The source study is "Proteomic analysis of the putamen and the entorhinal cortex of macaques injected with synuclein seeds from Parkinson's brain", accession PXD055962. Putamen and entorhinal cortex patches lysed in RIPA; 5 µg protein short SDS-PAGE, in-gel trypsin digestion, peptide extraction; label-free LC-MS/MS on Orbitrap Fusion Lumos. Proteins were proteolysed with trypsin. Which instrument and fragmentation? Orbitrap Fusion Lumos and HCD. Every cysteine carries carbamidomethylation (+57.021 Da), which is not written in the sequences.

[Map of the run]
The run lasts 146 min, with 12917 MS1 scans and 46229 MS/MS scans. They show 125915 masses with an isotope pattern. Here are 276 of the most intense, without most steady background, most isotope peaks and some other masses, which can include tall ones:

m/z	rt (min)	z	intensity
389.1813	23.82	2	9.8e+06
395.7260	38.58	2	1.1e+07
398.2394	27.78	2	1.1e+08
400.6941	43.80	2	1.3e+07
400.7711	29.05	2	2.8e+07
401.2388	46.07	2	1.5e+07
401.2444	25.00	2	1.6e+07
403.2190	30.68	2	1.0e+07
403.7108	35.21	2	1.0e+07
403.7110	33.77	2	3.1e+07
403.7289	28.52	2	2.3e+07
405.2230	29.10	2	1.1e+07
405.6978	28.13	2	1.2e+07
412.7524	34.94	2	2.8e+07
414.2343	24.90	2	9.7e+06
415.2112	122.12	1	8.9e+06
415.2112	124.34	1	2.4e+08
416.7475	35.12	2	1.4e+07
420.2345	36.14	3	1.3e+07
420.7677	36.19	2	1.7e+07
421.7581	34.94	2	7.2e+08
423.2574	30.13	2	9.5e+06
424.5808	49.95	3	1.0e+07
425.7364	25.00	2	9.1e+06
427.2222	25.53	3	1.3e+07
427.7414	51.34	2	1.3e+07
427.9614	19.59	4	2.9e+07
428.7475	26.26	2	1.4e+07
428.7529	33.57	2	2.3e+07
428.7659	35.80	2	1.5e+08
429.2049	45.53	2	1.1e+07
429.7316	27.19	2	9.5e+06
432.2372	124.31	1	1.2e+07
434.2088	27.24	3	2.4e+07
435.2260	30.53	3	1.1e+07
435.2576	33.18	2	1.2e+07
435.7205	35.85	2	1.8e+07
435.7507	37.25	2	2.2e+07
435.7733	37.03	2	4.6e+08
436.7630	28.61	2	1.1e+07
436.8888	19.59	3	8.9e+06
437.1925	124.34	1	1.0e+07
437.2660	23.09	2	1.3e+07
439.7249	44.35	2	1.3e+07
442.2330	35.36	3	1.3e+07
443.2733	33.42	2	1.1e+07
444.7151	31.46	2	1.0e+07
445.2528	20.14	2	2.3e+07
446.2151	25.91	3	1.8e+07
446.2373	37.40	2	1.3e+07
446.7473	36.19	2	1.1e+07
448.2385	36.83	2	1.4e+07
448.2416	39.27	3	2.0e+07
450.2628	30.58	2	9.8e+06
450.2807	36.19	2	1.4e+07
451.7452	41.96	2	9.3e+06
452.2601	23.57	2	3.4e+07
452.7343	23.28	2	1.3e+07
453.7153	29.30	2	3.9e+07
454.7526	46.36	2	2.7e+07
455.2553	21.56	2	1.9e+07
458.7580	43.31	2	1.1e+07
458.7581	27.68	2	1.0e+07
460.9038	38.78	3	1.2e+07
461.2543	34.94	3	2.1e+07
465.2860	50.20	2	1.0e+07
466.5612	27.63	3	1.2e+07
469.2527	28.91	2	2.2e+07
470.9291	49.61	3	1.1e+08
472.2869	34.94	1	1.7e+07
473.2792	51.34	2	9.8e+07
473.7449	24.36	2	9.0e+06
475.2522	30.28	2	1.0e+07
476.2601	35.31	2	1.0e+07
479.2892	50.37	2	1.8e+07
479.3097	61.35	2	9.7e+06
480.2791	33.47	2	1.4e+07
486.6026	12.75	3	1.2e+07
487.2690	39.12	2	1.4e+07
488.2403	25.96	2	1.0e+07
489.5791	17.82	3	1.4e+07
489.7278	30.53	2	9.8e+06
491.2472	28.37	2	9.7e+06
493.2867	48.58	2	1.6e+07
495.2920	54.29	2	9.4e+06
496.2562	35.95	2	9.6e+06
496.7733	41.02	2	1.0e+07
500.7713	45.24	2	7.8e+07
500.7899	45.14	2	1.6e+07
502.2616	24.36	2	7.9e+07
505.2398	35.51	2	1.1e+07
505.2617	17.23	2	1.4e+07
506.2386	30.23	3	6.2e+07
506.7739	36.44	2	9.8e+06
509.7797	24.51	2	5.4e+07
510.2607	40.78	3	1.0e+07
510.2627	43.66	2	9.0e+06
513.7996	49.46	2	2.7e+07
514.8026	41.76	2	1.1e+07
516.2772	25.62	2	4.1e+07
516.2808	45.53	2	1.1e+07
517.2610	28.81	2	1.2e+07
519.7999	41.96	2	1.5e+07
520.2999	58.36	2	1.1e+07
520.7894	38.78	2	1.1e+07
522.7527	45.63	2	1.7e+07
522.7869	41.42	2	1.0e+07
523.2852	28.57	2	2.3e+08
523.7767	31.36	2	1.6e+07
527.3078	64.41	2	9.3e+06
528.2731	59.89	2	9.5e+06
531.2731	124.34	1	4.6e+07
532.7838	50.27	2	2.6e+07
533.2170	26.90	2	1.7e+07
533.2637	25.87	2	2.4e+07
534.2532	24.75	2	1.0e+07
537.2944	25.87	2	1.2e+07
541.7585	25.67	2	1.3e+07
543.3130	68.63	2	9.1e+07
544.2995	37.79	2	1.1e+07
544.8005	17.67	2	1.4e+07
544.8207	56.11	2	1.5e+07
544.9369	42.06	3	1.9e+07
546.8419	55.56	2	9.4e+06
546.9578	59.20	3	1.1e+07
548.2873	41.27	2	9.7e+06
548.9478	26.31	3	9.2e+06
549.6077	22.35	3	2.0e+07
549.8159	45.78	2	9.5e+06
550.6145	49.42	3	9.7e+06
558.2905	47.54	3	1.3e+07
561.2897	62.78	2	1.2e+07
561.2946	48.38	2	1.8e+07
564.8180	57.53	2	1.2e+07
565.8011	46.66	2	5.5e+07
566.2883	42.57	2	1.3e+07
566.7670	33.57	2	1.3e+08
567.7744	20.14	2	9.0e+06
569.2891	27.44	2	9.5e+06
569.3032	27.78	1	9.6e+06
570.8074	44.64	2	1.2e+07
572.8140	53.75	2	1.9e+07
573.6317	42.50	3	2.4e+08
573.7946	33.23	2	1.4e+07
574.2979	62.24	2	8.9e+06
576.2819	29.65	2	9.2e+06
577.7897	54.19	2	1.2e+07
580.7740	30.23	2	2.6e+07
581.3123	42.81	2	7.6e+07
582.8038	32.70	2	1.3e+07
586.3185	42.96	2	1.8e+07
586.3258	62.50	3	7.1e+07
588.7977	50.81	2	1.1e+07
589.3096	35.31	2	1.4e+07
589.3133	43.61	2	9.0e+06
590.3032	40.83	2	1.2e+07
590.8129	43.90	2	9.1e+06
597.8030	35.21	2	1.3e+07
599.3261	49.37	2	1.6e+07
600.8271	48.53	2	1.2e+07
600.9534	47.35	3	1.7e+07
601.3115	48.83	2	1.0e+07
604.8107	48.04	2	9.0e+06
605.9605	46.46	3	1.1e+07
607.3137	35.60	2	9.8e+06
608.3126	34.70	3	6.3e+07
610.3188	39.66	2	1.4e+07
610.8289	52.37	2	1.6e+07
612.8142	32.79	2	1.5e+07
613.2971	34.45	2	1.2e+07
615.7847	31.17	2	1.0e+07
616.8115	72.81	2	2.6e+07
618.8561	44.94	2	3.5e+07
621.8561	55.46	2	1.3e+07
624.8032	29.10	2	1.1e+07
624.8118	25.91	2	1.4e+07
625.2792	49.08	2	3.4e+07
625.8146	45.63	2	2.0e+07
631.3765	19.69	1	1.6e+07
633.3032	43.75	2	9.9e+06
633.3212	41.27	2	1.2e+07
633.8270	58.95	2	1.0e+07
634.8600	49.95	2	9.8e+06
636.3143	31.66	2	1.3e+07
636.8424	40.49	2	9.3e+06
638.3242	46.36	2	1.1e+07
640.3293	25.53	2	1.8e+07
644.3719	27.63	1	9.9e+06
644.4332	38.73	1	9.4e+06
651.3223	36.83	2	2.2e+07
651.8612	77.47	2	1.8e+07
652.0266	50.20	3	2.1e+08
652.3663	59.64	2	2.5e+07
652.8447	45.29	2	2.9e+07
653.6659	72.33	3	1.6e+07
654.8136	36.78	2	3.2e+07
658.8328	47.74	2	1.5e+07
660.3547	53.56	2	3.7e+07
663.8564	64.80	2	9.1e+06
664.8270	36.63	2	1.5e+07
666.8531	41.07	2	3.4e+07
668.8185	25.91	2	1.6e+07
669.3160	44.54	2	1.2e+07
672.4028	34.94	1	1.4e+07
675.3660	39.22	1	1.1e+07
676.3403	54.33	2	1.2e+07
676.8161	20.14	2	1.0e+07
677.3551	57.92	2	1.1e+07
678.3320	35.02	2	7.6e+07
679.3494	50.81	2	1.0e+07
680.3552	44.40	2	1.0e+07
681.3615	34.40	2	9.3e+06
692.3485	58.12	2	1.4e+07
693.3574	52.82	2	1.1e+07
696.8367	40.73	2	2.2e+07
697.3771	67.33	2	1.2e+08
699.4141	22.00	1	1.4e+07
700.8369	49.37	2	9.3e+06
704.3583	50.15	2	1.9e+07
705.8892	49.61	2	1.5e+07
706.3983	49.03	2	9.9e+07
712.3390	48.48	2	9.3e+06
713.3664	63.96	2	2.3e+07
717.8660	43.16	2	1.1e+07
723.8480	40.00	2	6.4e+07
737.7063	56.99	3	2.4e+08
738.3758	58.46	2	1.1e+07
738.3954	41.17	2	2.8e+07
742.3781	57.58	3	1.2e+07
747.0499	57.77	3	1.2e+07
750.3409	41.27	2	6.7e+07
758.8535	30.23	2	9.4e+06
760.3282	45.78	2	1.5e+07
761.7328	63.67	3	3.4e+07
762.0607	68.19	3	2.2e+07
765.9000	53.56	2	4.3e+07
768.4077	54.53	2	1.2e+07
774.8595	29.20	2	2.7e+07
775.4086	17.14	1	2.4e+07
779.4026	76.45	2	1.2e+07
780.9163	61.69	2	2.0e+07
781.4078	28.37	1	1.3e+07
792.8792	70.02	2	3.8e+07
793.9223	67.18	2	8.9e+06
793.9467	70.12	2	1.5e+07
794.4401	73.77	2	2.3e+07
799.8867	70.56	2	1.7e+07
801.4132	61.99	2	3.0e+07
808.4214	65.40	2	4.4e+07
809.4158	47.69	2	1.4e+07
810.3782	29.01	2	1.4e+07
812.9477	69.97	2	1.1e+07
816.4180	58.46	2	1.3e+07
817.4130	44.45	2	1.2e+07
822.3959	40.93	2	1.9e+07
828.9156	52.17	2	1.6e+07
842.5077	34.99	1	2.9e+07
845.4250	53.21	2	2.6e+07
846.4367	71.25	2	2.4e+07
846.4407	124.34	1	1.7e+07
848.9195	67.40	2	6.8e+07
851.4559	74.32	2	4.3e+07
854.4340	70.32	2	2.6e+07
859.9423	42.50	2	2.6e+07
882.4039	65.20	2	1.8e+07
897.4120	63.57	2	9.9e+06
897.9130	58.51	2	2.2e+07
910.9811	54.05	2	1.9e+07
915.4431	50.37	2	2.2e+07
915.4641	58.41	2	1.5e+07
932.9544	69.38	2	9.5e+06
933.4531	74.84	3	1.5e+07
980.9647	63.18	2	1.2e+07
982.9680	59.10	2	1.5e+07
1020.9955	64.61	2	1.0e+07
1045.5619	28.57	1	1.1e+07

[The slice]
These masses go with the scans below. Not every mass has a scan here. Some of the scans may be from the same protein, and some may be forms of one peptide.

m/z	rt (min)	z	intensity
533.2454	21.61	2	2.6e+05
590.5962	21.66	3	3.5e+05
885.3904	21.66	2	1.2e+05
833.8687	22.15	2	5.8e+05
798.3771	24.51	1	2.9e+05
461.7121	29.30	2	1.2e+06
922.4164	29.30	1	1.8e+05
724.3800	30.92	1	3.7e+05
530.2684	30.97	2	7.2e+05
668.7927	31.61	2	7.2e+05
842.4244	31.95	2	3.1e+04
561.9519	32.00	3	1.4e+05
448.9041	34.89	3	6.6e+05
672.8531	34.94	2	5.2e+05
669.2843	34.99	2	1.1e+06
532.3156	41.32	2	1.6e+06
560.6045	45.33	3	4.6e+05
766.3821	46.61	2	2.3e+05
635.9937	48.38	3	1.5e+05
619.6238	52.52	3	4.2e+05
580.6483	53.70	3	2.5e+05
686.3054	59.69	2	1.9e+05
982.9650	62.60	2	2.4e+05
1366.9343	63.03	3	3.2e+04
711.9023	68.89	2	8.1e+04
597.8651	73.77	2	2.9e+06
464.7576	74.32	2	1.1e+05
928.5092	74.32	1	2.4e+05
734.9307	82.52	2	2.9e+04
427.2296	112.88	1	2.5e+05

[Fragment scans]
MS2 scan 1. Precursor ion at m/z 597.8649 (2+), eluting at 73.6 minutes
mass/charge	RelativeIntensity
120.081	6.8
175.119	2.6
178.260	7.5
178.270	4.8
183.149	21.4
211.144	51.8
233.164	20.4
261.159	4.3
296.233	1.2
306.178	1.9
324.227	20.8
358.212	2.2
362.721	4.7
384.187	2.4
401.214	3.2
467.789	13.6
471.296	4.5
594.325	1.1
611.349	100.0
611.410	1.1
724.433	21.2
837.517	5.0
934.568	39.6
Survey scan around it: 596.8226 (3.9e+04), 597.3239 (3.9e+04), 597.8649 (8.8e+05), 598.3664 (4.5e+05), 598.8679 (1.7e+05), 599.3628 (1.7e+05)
Proposed peptide: FIPLIPIPER
Conf.: almost certain, 99%
Source protein: Contactin-1 (CNTN1, A0A096MQ08, Papio anubis)
Explained peaks:
- 120.081: Imm-F
- 175.119: y1
- 183.149: internal IP-CO
- 211.144: internal IP
- 233.164: a2
- 261.159: b2
- 306.178: y5^2+
- 324.227: internal IPL
- 358.212: b3
- 362.721: y6^2+
- 384.187: y3-NH3
- 401.214: y3
- 467.789: y8^2+
- 471.296: b4
- 594.325: y5-NH3
- 611.349: y5
- 724.433: y6
- 837.517: y7
- 934.568: y8

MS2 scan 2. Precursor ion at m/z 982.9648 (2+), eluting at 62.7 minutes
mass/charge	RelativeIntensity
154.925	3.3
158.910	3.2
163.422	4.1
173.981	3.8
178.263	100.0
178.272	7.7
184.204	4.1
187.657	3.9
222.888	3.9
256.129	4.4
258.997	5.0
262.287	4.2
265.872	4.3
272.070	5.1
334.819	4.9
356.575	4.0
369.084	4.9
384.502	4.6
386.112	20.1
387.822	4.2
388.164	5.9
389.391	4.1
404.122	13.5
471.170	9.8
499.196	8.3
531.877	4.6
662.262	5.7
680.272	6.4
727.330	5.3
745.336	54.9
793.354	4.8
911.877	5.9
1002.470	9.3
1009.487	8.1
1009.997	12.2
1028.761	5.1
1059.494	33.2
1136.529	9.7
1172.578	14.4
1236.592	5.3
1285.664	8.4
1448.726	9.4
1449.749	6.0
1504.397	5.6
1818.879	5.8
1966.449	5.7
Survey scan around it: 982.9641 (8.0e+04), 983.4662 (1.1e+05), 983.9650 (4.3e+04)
Proposed peptide: ECNIYLIGGSIPEEDAGK
Conf.: highly likely, 90%
Source protein: Omega-amidase NIT2 (A0A2I3M134, Papio anubis)
Explained peaks:
- 272.070: b2-H2O
- 386.112: b3-H2O
- 388.164: internal CNI
- 404.122: b3
- 471.170: internal PEED
- 499.196: b4-H2O
- 662.262: b5-H2O
- 680.272: b5
- 727.330: y7-H2O
- 745.336: y7
- 793.354: b6
- 1002.470: y10
- 1059.494: y11
- 1172.578: y12
- 1285.664: y13
- 1448.726: y14

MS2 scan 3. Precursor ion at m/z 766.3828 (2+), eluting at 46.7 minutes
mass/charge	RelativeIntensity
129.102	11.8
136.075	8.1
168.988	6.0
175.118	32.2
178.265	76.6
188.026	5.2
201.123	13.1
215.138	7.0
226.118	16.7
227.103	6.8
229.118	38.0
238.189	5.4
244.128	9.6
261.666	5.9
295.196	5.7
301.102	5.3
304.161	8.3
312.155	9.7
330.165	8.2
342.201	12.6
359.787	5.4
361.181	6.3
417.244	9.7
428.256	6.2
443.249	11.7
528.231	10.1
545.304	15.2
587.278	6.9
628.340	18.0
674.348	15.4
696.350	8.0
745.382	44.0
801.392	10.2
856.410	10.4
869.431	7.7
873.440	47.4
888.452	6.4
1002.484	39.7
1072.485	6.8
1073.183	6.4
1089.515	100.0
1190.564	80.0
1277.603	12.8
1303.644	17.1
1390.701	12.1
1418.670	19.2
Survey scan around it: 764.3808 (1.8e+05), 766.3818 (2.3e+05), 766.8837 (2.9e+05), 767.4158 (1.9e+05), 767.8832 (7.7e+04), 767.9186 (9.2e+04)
Proposed peptide: IDLTSEQAEQLER
Conf.: almost certain, 99%
Source protein: Family with sequence similarity 98 member B (FAM98B, A0A096NTD3, Papio anubis)
Explained peaks:
- 175.118: y1
- 201.123: a2
- 215.138: internal LT
- 229.118: b2
- 304.161: y2
- 312.155: internal DLT-H2O
- 330.165: internal DLT
- 342.201: b3
- 417.244: y3
- 443.249: b4
- 545.304: y4
- 674.348: y5
- 745.382: y6
- 856.410: y7-NH3
- 873.440: y7
- 1002.484: y8
- 1072.485: y9-NH3
- 1089.515: y9
- 1190.564: y10
- 1303.644: y11
- 1418.670: y12

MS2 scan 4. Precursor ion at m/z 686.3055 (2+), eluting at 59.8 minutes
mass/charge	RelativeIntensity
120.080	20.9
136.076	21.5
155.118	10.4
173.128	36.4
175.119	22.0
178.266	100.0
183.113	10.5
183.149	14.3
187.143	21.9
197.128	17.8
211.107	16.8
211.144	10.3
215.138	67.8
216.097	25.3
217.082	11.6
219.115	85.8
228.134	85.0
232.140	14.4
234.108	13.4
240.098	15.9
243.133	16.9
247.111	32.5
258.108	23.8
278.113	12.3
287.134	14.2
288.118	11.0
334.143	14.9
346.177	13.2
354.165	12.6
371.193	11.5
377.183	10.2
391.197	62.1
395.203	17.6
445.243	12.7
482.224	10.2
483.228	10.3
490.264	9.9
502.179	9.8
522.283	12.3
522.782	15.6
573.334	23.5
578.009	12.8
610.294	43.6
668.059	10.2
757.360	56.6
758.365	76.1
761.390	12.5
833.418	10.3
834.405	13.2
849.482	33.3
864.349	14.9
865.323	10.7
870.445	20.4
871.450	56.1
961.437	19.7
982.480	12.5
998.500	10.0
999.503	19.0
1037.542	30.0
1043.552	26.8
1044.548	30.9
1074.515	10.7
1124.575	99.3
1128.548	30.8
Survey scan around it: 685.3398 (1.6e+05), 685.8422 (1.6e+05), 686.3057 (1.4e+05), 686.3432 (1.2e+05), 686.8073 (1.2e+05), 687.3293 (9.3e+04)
Proposed peptide: LNYVFDEGEANT
Conf.: highly likely, 90%
Source protein: Phosphatidylinositol specific phospholipase C X domain containing 3 (PLCXD3, A0A8I5R1N3, Papio anubis)
Explained peaks:
- 120.080: Imm-F
- 136.076: Imm-Y
- 211.107: b2-NH3
- 216.097: y2-H2O
- 217.082: y2-NH3
- 228.134: b2
- 234.108: y2
- 287.134: y3-H2O
- 288.118: y3-NH3
- 391.197: b3
- 490.264: b4
- 864.349: y8-H2O
- 865.323: y8-NH3
Likely co-fragmented peptide: ELEQLFSQYGR (2+, m/z 685.34): y1 175.119, y2 232.140, b2 243.133, y3 395.203, y5 610.294, y6 757.360, y7 870.445, y8 998.500

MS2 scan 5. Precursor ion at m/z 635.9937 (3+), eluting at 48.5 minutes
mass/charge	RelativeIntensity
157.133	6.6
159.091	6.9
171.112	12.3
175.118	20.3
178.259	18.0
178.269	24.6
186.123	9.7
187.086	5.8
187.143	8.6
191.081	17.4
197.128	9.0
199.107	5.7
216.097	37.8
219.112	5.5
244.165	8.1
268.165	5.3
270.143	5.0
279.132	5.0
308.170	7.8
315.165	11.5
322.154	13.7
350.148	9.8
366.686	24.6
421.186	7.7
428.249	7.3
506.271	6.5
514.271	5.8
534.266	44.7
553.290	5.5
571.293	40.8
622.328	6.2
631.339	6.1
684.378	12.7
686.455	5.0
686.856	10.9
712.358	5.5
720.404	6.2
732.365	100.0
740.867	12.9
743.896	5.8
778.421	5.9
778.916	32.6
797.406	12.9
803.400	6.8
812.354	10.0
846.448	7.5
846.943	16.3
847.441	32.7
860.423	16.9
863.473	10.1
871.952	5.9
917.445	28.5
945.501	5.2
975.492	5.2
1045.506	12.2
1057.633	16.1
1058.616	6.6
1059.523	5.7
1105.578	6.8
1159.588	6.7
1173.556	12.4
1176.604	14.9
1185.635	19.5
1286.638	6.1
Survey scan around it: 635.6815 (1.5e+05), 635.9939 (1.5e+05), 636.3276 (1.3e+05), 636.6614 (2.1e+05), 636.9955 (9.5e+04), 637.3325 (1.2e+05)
Proposed peptide: YWALGQKDEALEQNIK
Conf.: highly likely, 90%
Source protein: Microtubule associated protein 1A (MAP1A, A0A096NSP2, Papio anubis)
Explained peaks:
- 159.091: Imm-W
- 322.154: a2
- 350.148: b2
- 421.186: b3
- 506.271: a4
- 534.266: b4
- 631.339: y5
- 686.856: y12^2+
- 778.916: y14^2+
- 847.441: b7
- 871.952: y15^2+
- 1059.523: y9
Likely co-fragmented peptide: TNVLGHLQQGGAPTPFDR (3+, m/z 636.66): y1 175.118, b2 216.097, b3 315.165, b4 428.249, b6 622.328, y6 732.365, y7 803.400, y8 860.423, b8 863.473, y9 917.445, y10 1045.506, b11 1105.578, y11 1173.556, b12 1176.604, y12 1286.638

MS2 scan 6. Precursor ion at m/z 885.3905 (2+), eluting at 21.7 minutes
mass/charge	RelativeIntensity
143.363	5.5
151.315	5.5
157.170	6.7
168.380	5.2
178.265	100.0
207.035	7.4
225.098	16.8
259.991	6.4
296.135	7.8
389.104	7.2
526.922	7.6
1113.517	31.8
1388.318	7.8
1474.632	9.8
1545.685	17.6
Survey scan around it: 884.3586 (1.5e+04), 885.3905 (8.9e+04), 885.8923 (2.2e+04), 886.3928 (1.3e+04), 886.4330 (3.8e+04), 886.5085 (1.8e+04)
Proposed peptide: SHATMEPEQTEPEQR
Conf.: about even, 60%
Other candidates: other - about even, 40%
Source protein: Microtubule associated protein 1A (MAP1A, A0A096NSP2, Papio anubis), if the peptide is right
Explained peaks:
- 225.098: b2
- 296.135: b3
- 1113.517: y9
- 1545.685: y13

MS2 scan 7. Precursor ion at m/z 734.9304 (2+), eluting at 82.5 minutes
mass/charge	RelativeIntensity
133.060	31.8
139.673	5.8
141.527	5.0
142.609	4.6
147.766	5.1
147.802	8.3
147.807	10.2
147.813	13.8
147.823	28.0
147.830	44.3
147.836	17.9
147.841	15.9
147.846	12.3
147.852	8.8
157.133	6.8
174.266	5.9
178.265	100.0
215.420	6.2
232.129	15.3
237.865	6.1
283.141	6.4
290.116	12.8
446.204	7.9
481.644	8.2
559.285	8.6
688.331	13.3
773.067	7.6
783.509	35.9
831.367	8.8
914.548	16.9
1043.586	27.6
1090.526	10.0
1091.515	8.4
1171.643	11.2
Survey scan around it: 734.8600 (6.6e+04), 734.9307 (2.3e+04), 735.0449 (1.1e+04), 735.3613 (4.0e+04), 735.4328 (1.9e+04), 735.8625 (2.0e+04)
Proposed peptide: ALLQEMPLTALLR
Conf.: highly likely, 90%
Source protein: RNA-binding protein RO60 (RO60, A0A096N4D7, Papio anubis)
Explained peaks:
- 157.133: a2
- 783.509: y7
- 914.548: y8
- 1043.586: y9
- 1171.643: y10

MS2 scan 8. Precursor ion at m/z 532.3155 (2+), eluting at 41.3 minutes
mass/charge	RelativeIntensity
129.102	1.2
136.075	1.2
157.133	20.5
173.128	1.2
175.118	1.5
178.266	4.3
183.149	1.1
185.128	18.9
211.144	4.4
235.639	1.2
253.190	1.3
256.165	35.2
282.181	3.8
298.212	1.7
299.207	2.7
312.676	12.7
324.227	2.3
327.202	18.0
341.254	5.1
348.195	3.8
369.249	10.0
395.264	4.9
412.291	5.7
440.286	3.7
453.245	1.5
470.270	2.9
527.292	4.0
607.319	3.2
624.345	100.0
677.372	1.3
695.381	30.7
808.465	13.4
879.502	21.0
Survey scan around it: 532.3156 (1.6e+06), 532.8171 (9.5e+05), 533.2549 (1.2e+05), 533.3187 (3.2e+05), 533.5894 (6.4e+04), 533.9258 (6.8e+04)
Proposed peptide: ALALAPGPPTR
Conf.: almost certain, 99%
Source protein: Microtubule associated protein 1A (MAP1A, A0A096NSP2, Papio anubis)
Explained peaks:
- 157.133: a2
- 175.118: y1
- 185.128: b2
- 256.165: b3
- 282.181: internal LAP
- 298.212: internal LAL
- 312.676: y6^2+
- 341.254: a4
- 348.195: y7^2+
- 369.249: b4
- 412.291: a5
- 440.286: b5
- 453.245: y4-NH3
- 470.270: y4
- 527.292: y5
- 607.319: y6-NH3
- 624.345: y6
- 677.372: y7-H2O
- 695.381: y7
- 808.465: y8
- 879.502: y9

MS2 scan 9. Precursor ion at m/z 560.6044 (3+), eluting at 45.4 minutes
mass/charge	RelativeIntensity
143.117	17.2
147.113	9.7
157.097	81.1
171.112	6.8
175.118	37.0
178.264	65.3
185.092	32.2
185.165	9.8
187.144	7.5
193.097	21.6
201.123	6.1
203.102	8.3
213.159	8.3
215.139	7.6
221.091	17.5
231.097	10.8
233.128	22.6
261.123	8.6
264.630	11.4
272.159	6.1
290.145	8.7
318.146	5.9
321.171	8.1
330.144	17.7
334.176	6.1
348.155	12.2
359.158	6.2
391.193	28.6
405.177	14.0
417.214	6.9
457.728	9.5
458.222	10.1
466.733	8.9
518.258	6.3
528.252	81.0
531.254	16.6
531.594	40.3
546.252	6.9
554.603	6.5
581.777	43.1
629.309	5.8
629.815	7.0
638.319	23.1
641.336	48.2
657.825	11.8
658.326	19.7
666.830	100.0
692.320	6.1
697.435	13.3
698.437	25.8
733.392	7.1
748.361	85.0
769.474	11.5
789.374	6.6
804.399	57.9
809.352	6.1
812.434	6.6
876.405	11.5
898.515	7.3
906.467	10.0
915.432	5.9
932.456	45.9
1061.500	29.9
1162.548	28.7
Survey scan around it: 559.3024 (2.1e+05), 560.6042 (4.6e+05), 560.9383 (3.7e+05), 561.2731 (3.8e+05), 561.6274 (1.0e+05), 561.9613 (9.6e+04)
Proposed peptide: SPYGLTEQYLHTDR
Conf.: almost certain, 99%
Source protein: Microtubule associated protein 1A (MAP1A, A0A096NSP2, Papio anubis)
Explained peaks:
- 143.117: internal GL-CO
- 157.097: a2
- 171.112: internal GL
- 175.118: y1
- 185.092: b2
- 187.144: internal LT-CO
- 193.097: internal YG-CO
- 203.102: internal TE-CO
- 215.139: internal LT
- 221.091: internal YG
- 231.097: internal TE
- 233.128: internal PY-CO
- 261.123: internal PY
- 264.630: y4^2+
- 272.159: internal GLT
- 290.145: y2
- 318.146: internal PYG
- 321.171: y5^2+
- 330.144: b3-H2O
- 334.176: internal YGL
- 348.155: b3
- 359.158: internal TEQ
- 391.193: y3
- 405.177: b4
- 457.728: y7-H2O^2+
- 458.222: y7-NH3^2+
- 466.733: y7^2+
- 518.258: b5
- 528.252: y4
- 531.254: y8^2+
- 531.594: y13^3+
- 554.603: parent-H2O^3+
- 581.777: y9^2+
- 629.309: y10-H2O^2+
- 629.815: y10-H2O^2+ isotope
- 638.319: y10^2+
- 641.336: y5
- 657.825: y11-H2O^2+
- 666.830: y11^2+
- 804.399: y6
- 876.405: b8
- 915.432: y7-NH3
- 932.456: y7
- 1061.500: y8
- 1162.548: y9

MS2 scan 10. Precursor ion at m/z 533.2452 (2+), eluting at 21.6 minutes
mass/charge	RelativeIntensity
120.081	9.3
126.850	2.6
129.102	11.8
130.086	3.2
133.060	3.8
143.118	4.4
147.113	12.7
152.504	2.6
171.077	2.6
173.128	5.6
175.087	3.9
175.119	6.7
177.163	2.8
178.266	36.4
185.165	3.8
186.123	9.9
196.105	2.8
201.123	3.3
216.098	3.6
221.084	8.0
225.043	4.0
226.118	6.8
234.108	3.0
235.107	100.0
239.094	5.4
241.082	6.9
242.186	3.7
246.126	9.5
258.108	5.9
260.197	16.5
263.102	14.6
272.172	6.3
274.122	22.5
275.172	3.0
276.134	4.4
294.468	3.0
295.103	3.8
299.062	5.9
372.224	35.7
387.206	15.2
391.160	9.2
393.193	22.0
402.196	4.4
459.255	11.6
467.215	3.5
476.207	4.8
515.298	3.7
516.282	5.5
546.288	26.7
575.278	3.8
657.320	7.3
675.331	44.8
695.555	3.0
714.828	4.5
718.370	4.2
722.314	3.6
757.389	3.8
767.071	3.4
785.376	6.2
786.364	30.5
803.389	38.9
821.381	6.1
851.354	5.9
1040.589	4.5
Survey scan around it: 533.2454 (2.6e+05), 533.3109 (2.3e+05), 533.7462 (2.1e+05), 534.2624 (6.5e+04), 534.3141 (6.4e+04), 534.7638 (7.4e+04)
Proposed peptide: DFQESSPQK
Conf.: almost certain, 99%
Source protein: Microtubule associated protein 1A (MAP1A, A0A096NSP2, Papio anubis)
Explained peaks:
- 120.081: Imm-F
- 129.102: y1-H2O
- 130.086: y1-NH3
- 147.113: y1
- 226.118: internal PQ
- 235.107: a2
- 258.108: internal QE
- 263.102: b2
- 275.172: y2
- 276.134: internal FQ
- 372.224: y3
- 391.160: b3
- 393.193: y7-H2O^2+
- 402.196: y7^2+
- 459.255: y4
- 467.215: y8-NH3^2+
- 546.288: y5
- 657.320: y6-H2O
- 675.331: y6
- 785.376: y7-H2O
- 786.364: y7-NH3
- 803.389: y7

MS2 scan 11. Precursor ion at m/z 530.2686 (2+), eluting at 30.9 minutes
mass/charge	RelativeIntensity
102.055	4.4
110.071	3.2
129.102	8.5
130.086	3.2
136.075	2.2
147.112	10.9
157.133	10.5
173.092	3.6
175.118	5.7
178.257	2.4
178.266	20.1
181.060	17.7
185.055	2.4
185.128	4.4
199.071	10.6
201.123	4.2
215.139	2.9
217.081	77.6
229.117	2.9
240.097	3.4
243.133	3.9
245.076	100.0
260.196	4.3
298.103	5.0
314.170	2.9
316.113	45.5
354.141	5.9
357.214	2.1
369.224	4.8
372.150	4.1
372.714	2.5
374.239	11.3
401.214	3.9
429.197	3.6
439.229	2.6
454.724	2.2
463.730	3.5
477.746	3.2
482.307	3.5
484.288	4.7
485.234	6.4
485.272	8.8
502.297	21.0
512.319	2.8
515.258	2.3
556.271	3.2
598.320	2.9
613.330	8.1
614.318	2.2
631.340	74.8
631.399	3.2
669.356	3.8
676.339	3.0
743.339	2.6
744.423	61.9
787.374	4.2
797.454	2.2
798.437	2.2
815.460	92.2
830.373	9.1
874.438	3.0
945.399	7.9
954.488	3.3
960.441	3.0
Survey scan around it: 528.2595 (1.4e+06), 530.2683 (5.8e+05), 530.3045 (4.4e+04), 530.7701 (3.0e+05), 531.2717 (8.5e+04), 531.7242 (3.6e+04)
Proposed peptide: DEALEQNIK
Conf.: almost certain, 99%
Source protein: Microtubule associated protein 1A (MAP1A, A0A096NSP2, Papio anubis)
Explained peaks:
- 102.055: Imm-E
- 129.102: y1-H2O
- 130.086: y1-NH3
- 147.112: y1
- 157.133: internal AL-CO
- 185.128: internal AL
- 215.139: internal LE-CO
- 217.081: a2
- 243.133: internal LE
- 245.076: b2
- 260.196: y2
- 298.103: b3-H2O
- 314.170: internal EAL
- 316.113: b3
- 354.141: internal EQN-H2O
- 357.214: y3-NH3
- 372.150: internal EQN
- 372.714: y6^2+
- 374.239: y3
- 429.197: b4
- 484.288: y4-H2O
- 485.234: internal LEQN
- 485.272: y4-NH3
- 502.297: y4
- 613.330: y5-H2O
- 614.318: y5-NH3
- 631.340: y5
- 744.423: y6
- 797.454: y7-H2O
- 798.437: y7-NH3
- 815.460: y7

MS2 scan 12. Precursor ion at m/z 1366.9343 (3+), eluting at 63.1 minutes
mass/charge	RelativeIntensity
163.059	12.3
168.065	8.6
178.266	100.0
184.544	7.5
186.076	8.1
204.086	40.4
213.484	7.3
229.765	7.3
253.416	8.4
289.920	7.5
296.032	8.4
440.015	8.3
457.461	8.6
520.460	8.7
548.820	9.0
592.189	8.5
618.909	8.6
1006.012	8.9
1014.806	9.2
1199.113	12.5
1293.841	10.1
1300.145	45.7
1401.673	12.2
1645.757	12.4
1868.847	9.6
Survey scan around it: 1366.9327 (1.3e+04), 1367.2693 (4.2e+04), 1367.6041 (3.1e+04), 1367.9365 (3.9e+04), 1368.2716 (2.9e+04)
Proposed peptide: none found

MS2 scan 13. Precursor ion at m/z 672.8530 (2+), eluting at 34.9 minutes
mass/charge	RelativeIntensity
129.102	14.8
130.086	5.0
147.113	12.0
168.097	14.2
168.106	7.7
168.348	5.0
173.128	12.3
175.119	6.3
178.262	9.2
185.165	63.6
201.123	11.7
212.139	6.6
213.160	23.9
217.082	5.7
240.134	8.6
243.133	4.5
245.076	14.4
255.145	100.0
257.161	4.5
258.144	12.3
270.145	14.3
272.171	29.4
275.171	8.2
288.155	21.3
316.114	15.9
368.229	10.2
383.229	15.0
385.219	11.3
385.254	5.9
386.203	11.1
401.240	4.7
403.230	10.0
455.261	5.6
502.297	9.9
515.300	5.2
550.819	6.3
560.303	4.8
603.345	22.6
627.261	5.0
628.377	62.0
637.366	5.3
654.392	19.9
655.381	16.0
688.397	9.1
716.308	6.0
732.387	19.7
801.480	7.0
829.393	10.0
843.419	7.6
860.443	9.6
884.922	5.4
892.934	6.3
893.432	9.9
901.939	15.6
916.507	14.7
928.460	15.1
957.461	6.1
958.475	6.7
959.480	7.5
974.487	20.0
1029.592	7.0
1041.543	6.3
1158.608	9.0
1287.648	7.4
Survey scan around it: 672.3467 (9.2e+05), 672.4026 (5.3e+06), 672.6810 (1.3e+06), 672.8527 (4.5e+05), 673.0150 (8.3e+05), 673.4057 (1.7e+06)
Proposed peptide: DEALDIKNEAVK
Conf.: highly likely, 90%
Source protein: Microtubule associated protein 1A (MAP1A, A0A096NSP2, Papio anubis)
Explained peaks:
- 129.102: y1-H2O
- 130.086: y1-NH3
- 147.113: y1
- 217.082: a2
- 245.076: b2
- 316.114: b3
- 401.240: y7^2+
- 515.300: y9^2+
- 550.819: y10^2+
- 560.303: y5
- 688.397: y6
- 801.480: y7
- 916.507: y8
- 1029.592: y9
Likely co-fragmented peptide: VLEEEKEAINQETVQQK (3+, m/z 672.35): b2 213.160, y2 275.171, y3 403.230, y4 502.297, y5 603.345, y6 732.387, y7 860.443, b8 928.460, y8 974.487, b9 1041.543, y10 1158.608, y11 1287.648

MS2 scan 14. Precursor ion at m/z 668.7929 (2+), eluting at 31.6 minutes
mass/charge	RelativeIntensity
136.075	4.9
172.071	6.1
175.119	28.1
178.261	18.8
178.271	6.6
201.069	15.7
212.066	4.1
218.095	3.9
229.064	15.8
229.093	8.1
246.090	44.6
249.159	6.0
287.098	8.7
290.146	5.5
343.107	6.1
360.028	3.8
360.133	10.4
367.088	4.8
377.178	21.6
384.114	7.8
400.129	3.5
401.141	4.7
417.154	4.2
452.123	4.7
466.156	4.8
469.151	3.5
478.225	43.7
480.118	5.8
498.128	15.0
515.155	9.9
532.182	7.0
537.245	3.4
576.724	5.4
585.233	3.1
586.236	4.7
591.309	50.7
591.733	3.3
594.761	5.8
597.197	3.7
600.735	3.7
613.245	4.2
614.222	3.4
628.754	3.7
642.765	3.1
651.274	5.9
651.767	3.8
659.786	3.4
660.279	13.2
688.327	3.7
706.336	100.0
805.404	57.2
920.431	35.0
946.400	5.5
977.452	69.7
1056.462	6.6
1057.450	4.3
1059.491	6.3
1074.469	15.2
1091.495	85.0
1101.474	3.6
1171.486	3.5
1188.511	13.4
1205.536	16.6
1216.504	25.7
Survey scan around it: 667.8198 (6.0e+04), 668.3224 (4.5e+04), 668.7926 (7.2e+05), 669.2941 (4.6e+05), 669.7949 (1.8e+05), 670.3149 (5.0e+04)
Proposed peptide: MNNGDVDLTSDR
Conf.: almost certain, 99%
Source protein: Contactin-1 (CNTN1, A0A096MQ08, Papio anubis)
Explained peaks:
- 172.071: internal NG
- 175.119: y1
- 218.095: a2
- 229.064: b2-NH3
- 229.093: internal NN
- 246.090: b2
- 287.098: internal NGD
- 290.146: y2
- 343.107: b3-NH3
- 360.133: b3
- 377.178: y3
- 400.129: b4-NH3
- 401.141: internal NNGD
- 417.154: b4
- 478.225: y4
- 515.155: b5-NH3
- 532.182: b5
- 537.245: y10-H2O^2+
- 591.309: y5
- 594.761: y11-NH3^2+
- 613.245: b6-H2O
- 614.222: b6-NH3
- 659.786: parent-H2O^2+
- 660.279: parent-NH3^2+
- 688.327: y6-H2O
- 706.336: y6
- 805.404: y7
- 920.431: y8
- 977.452: y9
- 1074.469: y10-NH3
- 1091.495: y10
- 1188.511: y11-NH3
- 1205.536: y11

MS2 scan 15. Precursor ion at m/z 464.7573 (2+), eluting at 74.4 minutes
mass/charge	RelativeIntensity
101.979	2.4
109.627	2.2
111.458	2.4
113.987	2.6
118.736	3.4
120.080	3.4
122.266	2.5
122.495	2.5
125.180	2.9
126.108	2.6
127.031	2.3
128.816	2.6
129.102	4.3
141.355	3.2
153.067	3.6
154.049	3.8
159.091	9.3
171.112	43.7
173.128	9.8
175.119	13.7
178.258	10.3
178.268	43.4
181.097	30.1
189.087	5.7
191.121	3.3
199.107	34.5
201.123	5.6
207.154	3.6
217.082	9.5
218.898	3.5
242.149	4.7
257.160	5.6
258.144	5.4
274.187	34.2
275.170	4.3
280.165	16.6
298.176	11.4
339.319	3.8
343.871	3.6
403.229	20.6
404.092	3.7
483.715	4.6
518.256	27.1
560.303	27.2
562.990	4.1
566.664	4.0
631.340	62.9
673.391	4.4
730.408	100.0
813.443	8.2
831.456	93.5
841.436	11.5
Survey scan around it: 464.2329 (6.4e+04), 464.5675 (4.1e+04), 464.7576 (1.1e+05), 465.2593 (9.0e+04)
Proposed peptide: PTVIDEVR
Conf.: almost certain, 99%
Source protein: Tubulin alpha chain (A0A096P3B3, Papio anubis)
Explained peaks:
- 171.112: a2
- 173.128: internal TV-CO
- 175.119: y1
- 181.097: b2-H2O
- 199.107: b2
- 201.123: internal TV
- 257.160: y2-NH3
- 274.187: y2
- 280.165: b3-H2O
- 298.176: b3
- 403.229: y3
- 518.256: y4
- 631.340: y5
- 730.408: y6
- 813.443: y7-H2O
- 831.456: y7

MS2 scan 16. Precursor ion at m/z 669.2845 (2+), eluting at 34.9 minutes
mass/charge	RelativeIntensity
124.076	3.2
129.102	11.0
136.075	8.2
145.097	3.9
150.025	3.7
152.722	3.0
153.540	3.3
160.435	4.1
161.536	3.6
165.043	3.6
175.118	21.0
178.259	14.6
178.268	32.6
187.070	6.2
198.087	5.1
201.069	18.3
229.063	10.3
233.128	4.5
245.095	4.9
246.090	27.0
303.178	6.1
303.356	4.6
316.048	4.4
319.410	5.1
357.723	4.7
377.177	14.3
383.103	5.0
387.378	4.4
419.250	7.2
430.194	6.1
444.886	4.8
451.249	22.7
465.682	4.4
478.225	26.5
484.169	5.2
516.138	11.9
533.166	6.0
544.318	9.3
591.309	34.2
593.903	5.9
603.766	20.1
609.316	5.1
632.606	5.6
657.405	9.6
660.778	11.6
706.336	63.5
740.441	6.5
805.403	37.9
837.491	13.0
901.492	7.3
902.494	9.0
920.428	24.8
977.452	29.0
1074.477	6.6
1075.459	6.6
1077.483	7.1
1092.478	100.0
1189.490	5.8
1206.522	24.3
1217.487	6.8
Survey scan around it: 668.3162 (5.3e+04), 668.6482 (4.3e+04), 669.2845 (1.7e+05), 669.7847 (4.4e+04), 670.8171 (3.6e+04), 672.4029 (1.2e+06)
Relative to scan 14, the neutral mass is about 0.98 Da heavier. Shared peaks include that scan's y1, y3, y4, y5, y6, y7, y8 and y9. Shifted by that mass: that scan's b5 to 533.166, y10 to 1092.478, y11 to 1206.522.
Proposed peptide: MNN(deam)GDVDLTSDR
Conf.: almost certain, 99%
Source protein: Contactin-1 (CNTN1, A0A096MQ08, Papio anubis)
Explained peaks:
- 175.118: y1
- 229.063: b2-NH3
- 246.090: b2
- 377.177: y3
- 478.225: y4
- 516.138: b5-NH3
- 533.166: b5
- 591.309: y5
- 603.766: y11^2+
- 706.336: y6
- 805.403: y7
- 920.428: y8
- 977.452: y9
- 1074.477: y10-H2O
- 1075.459: y10-NH3
- 1092.478: y10
- 1189.490: y11-NH3
- 1206.522: y11

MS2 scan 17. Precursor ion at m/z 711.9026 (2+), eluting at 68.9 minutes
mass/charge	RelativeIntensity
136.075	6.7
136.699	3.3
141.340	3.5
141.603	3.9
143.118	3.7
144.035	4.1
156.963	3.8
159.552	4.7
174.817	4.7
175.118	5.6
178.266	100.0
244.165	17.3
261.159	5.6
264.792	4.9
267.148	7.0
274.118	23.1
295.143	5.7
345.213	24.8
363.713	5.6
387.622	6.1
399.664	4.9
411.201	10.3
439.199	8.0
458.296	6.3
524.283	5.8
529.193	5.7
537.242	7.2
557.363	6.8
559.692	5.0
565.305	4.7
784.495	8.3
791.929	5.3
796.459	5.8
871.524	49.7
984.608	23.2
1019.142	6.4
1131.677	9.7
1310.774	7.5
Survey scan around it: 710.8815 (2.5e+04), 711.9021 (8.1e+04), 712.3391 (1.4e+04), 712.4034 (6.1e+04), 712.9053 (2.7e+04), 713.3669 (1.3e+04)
Proposed peptide: GSFFISQVVLTPK
Conf.: almost certain, 99%
Source protein: Phosphatidylinositol specific phospholipase C X domain containing 3 (PLCXD3, A0A8I5R1N3, Papio anubis)
Explained peaks:
- 244.165: y2
- 261.159: internal FI
- 267.148: internal FF-CO
- 274.118: b3-H2O
- 295.143: internal FF
- 345.213: y3
- 411.201: a4
- 439.199: b4
- 458.296: y4
- 557.363: y5
- 784.495: y7
- 871.524: y8
- 984.608: y9
- 1131.677: y10

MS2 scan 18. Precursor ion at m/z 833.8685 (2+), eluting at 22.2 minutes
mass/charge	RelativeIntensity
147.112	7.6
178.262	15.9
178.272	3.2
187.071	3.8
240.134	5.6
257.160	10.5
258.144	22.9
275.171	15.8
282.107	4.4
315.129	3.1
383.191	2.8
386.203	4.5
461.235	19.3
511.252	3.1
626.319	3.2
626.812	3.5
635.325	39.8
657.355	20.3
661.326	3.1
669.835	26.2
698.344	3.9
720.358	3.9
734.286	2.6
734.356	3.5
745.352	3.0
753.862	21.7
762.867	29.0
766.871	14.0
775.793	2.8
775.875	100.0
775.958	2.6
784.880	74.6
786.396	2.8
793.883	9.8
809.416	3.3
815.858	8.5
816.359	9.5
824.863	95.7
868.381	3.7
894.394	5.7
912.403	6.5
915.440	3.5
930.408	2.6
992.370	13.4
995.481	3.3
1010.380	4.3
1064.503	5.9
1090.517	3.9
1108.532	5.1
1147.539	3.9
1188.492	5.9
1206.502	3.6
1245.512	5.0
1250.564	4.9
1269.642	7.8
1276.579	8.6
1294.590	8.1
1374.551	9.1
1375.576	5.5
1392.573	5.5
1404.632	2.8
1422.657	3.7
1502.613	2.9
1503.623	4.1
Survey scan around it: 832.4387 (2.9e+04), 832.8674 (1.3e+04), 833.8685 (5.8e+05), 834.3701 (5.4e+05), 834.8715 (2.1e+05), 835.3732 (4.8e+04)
Proposed peptide: ETS(ph)PTREEPVGEQK
Conf.: almost certain, 98%
Source protein: Microtubule associated protein 1A (MAP1A, A0A096NSP2, Papio anubis)
Explained peaks:
- 147.112: y1
- 187.071: internal GE
- 257.160: y2-H2O
- 258.144: y2-NH3
- 275.171: y2
- 315.129: internal GEQ
- 383.191: internal EPVG
- 386.203: y3-H2O
- 461.235: y4
- 511.252: internal PVGEQ
- 626.319: y11-H2O^2+
- 626.812: y11-NH3^2+
- 635.325: y11^2+
- 657.355: y6
- 669.835: y12-H3PO4^2+
- 720.358: y13-H3PO4^2+
- 734.286: b6-H2O
- 784.880: parent-H3PO4^2+
- 786.396: y7
- 824.863: parent-H2O^2+
- 912.403: b8-H3PO4
- 915.440: y8
- 992.370: b8-H2O
- 1010.380: b8
- 1108.532: b10-H3PO4
- 1188.492: b10-H2O
- 1206.502: b10
- 1245.512: b11-H2O
- 1269.642: y11
- 1294.590: b12-H3PO4
- 1374.551: b12-H2O
- 1392.573: b12
- 1422.657: b13-H3PO4
- 1502.613: b13-H2O
- 1503.623: b13-H2O isotope

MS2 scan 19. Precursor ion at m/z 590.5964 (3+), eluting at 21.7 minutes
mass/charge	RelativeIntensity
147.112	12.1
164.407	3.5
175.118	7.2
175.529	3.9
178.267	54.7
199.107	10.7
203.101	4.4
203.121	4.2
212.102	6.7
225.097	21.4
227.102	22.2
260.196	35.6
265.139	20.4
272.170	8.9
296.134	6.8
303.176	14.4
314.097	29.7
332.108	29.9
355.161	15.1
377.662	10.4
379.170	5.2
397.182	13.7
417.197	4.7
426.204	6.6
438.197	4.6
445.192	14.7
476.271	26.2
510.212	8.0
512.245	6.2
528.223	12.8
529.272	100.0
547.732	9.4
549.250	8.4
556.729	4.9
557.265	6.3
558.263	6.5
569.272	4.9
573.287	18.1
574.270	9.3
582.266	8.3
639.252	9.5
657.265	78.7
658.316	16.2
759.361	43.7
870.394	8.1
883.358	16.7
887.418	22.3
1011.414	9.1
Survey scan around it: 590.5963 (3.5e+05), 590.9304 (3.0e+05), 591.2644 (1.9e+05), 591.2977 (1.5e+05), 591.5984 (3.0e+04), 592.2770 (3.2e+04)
Proposed peptide: SHATMEPEQTEPEQR
Conf.: almost certain, 99%
Source protein: Microtubule associated protein 1A (MAP1A, A0A096NSP2, Papio anubis)
Explained peaks:
- 175.118: y1
- 199.107: internal EP-CO
- 225.097: b2
- 227.102: internal EP
- 265.139: y4^2+
- 296.134: b3
- 303.176: y2
- 355.161: internal PEQ
- 377.662: b7^2+
- 379.170: b4-H2O
- 397.182: b4
- 510.212: b5-H2O
- 512.245: y4-NH3
- 528.223: b5
- 529.272: y4
- 547.732: b10-H2O^2+
- 557.265: y9^2+
- 639.252: b6-H2O
- 657.265: b6
- 658.316: y5
- 759.361: y6
- 870.394: y7-NH3
- 883.358: b8
- 887.418: y7
- 1011.414: b9

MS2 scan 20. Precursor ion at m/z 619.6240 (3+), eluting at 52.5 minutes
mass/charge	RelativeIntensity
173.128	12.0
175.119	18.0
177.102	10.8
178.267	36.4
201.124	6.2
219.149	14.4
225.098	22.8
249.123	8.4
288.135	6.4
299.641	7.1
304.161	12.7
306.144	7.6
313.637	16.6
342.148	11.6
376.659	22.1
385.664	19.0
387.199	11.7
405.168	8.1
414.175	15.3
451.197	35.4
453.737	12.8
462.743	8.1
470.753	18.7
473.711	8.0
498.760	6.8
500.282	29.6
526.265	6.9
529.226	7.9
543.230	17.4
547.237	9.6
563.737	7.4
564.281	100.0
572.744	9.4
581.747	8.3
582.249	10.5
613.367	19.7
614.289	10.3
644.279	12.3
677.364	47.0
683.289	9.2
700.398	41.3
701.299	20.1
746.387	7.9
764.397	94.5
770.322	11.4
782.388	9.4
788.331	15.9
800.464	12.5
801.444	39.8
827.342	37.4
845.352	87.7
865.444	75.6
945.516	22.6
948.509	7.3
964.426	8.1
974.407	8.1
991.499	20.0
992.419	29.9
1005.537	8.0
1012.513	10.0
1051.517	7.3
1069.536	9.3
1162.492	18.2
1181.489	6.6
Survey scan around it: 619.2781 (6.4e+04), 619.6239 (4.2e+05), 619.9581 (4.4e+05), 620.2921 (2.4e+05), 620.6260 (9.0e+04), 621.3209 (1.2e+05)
Proposed peptide: HSFGGGTGSGFTSLLM(ox)ER
Conf.: almost certain, 99%
Source protein: Tubulin alpha chain (A0A096P3B3, Papio anubis)
Explained peaks:
- 173.128: internal SL-CO
- 175.119: y1
- 201.124: internal SL
- 225.098: b2
- 249.123: internal FT
- 288.135: internal GFT-H2O
- 304.161: y2
- 306.144: internal GFT
- 313.637: b7-H2O^2+
- 342.148: b8-H2O^2+
- 385.664: b9-H2O^2+
- 387.199: y3-CH4SO
- 414.175: b10-H2O^2+
- 451.197: y3
- 500.282: y4-CH4SO
- 526.265: y9-H2O^2+
- 543.230: b6
- 547.237: b12^2+
- 564.281: y4
- 581.747: b13-H2O^2+
- 582.249: b13-H2O^2+ isotope
- 613.367: y5-CH4SO
- 644.279: b7
- 677.364: y5
- 683.289: b8-H2O
- 700.398: y6-CH4SO
- 701.299: b8
- 746.387: y6-H2O
- 764.397: y6
- 770.322: b9-H2O
- 788.331: b9
- 801.444: y7-CH4SO
- 827.342: b10-H2O
- 845.352: b10
- 865.444: y7
- 948.509: y8-CH4SO
- 964.426: a11
- 974.407: b11-H2O
- 992.419: b11
- 1005.537: y9-CH4SO
- 1012.513: y8
- 1051.517: y9-H2O
- 1069.536: y9
- 1162.492: b13-H2O

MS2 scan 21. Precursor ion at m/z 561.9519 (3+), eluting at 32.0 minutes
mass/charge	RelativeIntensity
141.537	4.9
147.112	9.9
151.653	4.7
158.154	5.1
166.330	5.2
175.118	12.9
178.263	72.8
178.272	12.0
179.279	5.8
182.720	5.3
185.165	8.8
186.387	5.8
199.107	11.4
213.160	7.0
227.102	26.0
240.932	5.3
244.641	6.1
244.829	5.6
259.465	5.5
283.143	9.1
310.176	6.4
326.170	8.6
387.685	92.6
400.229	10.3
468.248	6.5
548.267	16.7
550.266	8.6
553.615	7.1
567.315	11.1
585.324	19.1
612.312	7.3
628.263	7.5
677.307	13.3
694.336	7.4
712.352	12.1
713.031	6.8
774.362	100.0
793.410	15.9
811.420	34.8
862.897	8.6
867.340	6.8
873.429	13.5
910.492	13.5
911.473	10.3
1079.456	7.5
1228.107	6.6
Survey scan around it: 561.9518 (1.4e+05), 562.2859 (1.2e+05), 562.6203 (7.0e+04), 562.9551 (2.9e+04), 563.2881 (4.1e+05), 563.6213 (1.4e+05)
Proposed peptide: EKEVVPEVPEEQGSK
Conf.: highly likely, 90%
Source protein: Microtubule associated protein 1A (MAP1A, A0A096NSP2, Papio anubis)
Explained peaks:
- 147.112: y1
- 199.107: internal PE-CO
- 227.102: internal PE
- 326.170: internal VPE
- 387.685: y7^2+
- 468.248: b4-H2O
- 548.267: y5
- 550.266: y10^2+
- 567.315: b5-H2O
- 585.324: b5
- 677.307: y6
- 774.362: y7
- 793.410: b7-H2O
- 811.420: b7
- 873.429: y8
- 910.492: b8

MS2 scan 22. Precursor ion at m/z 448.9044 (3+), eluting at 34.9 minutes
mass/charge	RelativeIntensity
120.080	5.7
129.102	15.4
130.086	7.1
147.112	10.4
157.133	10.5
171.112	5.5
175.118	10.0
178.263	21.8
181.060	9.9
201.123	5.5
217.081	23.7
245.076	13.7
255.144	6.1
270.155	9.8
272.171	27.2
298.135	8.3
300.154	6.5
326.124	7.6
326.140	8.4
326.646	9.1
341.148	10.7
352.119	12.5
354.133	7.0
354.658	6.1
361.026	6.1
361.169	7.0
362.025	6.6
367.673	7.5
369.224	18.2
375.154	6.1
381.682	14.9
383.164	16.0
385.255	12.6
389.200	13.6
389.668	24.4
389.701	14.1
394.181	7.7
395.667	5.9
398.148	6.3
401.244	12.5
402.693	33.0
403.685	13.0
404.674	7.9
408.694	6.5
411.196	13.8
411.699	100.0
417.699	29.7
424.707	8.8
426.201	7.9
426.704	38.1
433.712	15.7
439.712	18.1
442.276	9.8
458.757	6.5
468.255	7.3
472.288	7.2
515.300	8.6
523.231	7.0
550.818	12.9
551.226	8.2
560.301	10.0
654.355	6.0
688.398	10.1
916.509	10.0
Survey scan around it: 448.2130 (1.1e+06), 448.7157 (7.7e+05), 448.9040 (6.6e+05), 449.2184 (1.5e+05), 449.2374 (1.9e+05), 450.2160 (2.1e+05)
The same neutral mass as scan 13, in a different charge state and at about the same time. Shared peaks include scan 13's b2, y1, y5, y6, y7^2+, y8, y9^2+ and y10^2+.
Proposed peptide: DEALDIKNEAVK
Conf.: almost certain, 99%
Source protein: Microtubule associated protein 1A (MAP1A, A0A096NSP2, Papio anubis)
Explained peaks:
- 129.102: y1-H2O
- 130.086: y1-NH3
- 147.112: y1
- 217.081: a2
- 245.076: b2
- 401.244: y7^2+
- 458.757: y8^2+
- 515.300: y9^2+
- 550.818: y10^2+
- 560.301: y5
- 688.398: y6
- 916.509: y8

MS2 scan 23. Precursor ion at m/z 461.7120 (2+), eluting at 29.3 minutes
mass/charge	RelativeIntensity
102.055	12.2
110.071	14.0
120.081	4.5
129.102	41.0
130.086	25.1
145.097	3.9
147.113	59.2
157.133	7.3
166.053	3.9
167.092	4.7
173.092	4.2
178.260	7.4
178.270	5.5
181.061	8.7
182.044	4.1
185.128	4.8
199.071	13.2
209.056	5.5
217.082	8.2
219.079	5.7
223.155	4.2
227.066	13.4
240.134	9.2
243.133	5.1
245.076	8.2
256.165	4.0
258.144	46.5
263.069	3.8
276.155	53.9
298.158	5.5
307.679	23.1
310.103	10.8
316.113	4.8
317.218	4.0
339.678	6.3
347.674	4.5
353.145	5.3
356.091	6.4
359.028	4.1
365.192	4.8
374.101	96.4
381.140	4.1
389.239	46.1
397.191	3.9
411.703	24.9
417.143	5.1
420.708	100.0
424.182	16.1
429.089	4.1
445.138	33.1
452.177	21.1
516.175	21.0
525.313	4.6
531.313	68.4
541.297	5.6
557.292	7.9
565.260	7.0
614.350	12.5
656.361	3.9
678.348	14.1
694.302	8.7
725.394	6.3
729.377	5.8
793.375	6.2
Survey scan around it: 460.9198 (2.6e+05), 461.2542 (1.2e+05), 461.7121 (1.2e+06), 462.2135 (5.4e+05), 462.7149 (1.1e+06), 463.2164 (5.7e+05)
Proposed peptide: EDM(ox)AALEK
Conf.: almost certain, 99%
Source protein: Tubulin alpha chain (A0A096P3B3, Papio anubis)
Explained peaks:
- 102.055: a1
- 129.102: y1-H2O
- 130.086: y1-NH3
- 147.113: y1
- 157.133: internal AL-CO
- 185.128: internal AL
- 217.082: a2
- 219.079: internal M(ox)A
- 227.066: b2-H2O
- 243.133: internal LE
- 245.076: b2
- 256.165: internal AAL
- 258.144: y2-H2O
- 263.069: internal DM(ox)
- 276.155: y2
- 307.679: y6-CH4SO^2+
- 339.678: y6^2+
- 365.192: y7-CH4SO^2+
- 374.101: b3-H2O
- 389.239: y3
- 397.191: y7^2+
- 445.138: b4-H2O
- 516.175: b5-H2O
- 531.313: y5
- 614.350: y6-CH4SO
- 678.348: y6
- 729.377: y7-CH4SO
- 793.375: y7
Likely co-fragmented peptide: KLDEAVAEAHLGK (3+, m/z 460.92): y3 317.218, y5 525.313, b5 557.292, b6 656.361, y7 725.394

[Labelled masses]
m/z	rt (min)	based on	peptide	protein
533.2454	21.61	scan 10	DFQESSPQK	MAP1A
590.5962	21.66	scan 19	SHATMEPEQTEPEQR	MAP1A
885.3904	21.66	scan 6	SHATMEPEQTEPEQR (uncertain)	MAP1A, if the peptide is right
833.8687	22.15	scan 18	ETS(ph)PTREEPVGEQK	MAP1A
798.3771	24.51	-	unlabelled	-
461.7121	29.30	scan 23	EDM(ox)AALEK	Tubulin alpha chain (A0A096P3B3)
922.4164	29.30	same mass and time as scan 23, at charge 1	EDM(ox)AALEK	Tubulin alpha chain (A0A096P3B3)
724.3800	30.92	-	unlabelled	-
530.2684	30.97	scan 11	DEALEQNIK	MAP1A
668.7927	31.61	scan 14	MNNGDVDLTSDR	CNTN1
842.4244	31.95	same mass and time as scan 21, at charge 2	EKEVVPEVPEEQGSK	MAP1A
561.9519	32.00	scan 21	EKEVVPEVPEEQGSK	MAP1A
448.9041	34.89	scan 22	DEALDIKNEAVK	MAP1A
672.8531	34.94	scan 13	DEALDIKNEAVK	MAP1A
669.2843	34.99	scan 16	MNN(deam)GDVDLTSDR	CNTN1
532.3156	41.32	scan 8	ALALAPGPPTR	MAP1A
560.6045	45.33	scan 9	SPYGLTEQYLHTDR	MAP1A
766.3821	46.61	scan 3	IDLTSEQAEQLER	FAM98B
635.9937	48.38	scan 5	YWALGQKDEALEQNIK	MAP1A
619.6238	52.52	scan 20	HSFGGGTGSGFTSLLM(ox)ER	Tubulin alpha chain (A0A096P3B3)
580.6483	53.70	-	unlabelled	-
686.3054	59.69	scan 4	LNYVFDEGEANT	PLCXD3
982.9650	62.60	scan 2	ECNIYLIGGSIPEEDAGK	Omega-amidase NIT2 (A0A2I3M134)
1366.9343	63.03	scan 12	unlabelled	-
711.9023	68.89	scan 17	GSFFISQVVLTPK	PLCXD3
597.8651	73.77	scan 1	FIPLIPIPER	CNTN1
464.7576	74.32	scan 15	PTVIDEVR	Tubulin alpha chain (A0A096P3B3)
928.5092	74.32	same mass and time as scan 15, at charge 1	PTVIDEVR	Tubulin alpha chain (A0A096P3B3)
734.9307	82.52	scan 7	ALLQEMPLTALLR	RO60
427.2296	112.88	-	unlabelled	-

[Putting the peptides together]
- Scans 1, 14 and 16: 2 peptides of Contactin-1 (CNTN1, A0A096MQ08, Papio anubis). These scans cover residues 113-124 and 260-269 of its 1069 residues.
- Scans 4 and 17: 2 peptides of Phosphatidylinositol specific phospholipase C X domain containing 3 (PLCXD3, A0A8I5R1N3, Papio anubis). These scans cover residues 240-252 and 310-321 of its 321 residues.
- Scans 5, 8, 9, 10, 11, 13, 18, 19, 21 and 22: 9 peptides of Microtubule associated protein 1A (MAP1A, A0A096NSP2, Papio anubis). These scans cover residues 592-606, 1172-1185, 1392-1403, 1570-1585, 1667-1680, 1772-1780, 1955-1969 and 2216-2226 of its 2818 residues. Scan 6 may belong here too.
- Scans 15, 20 and 23: 3 peptides of Tubulin alpha chain (A0A096P3B3, Papio anubis). These scans cover residues 72-79, 139-156 and 423-430 of its 449 residues.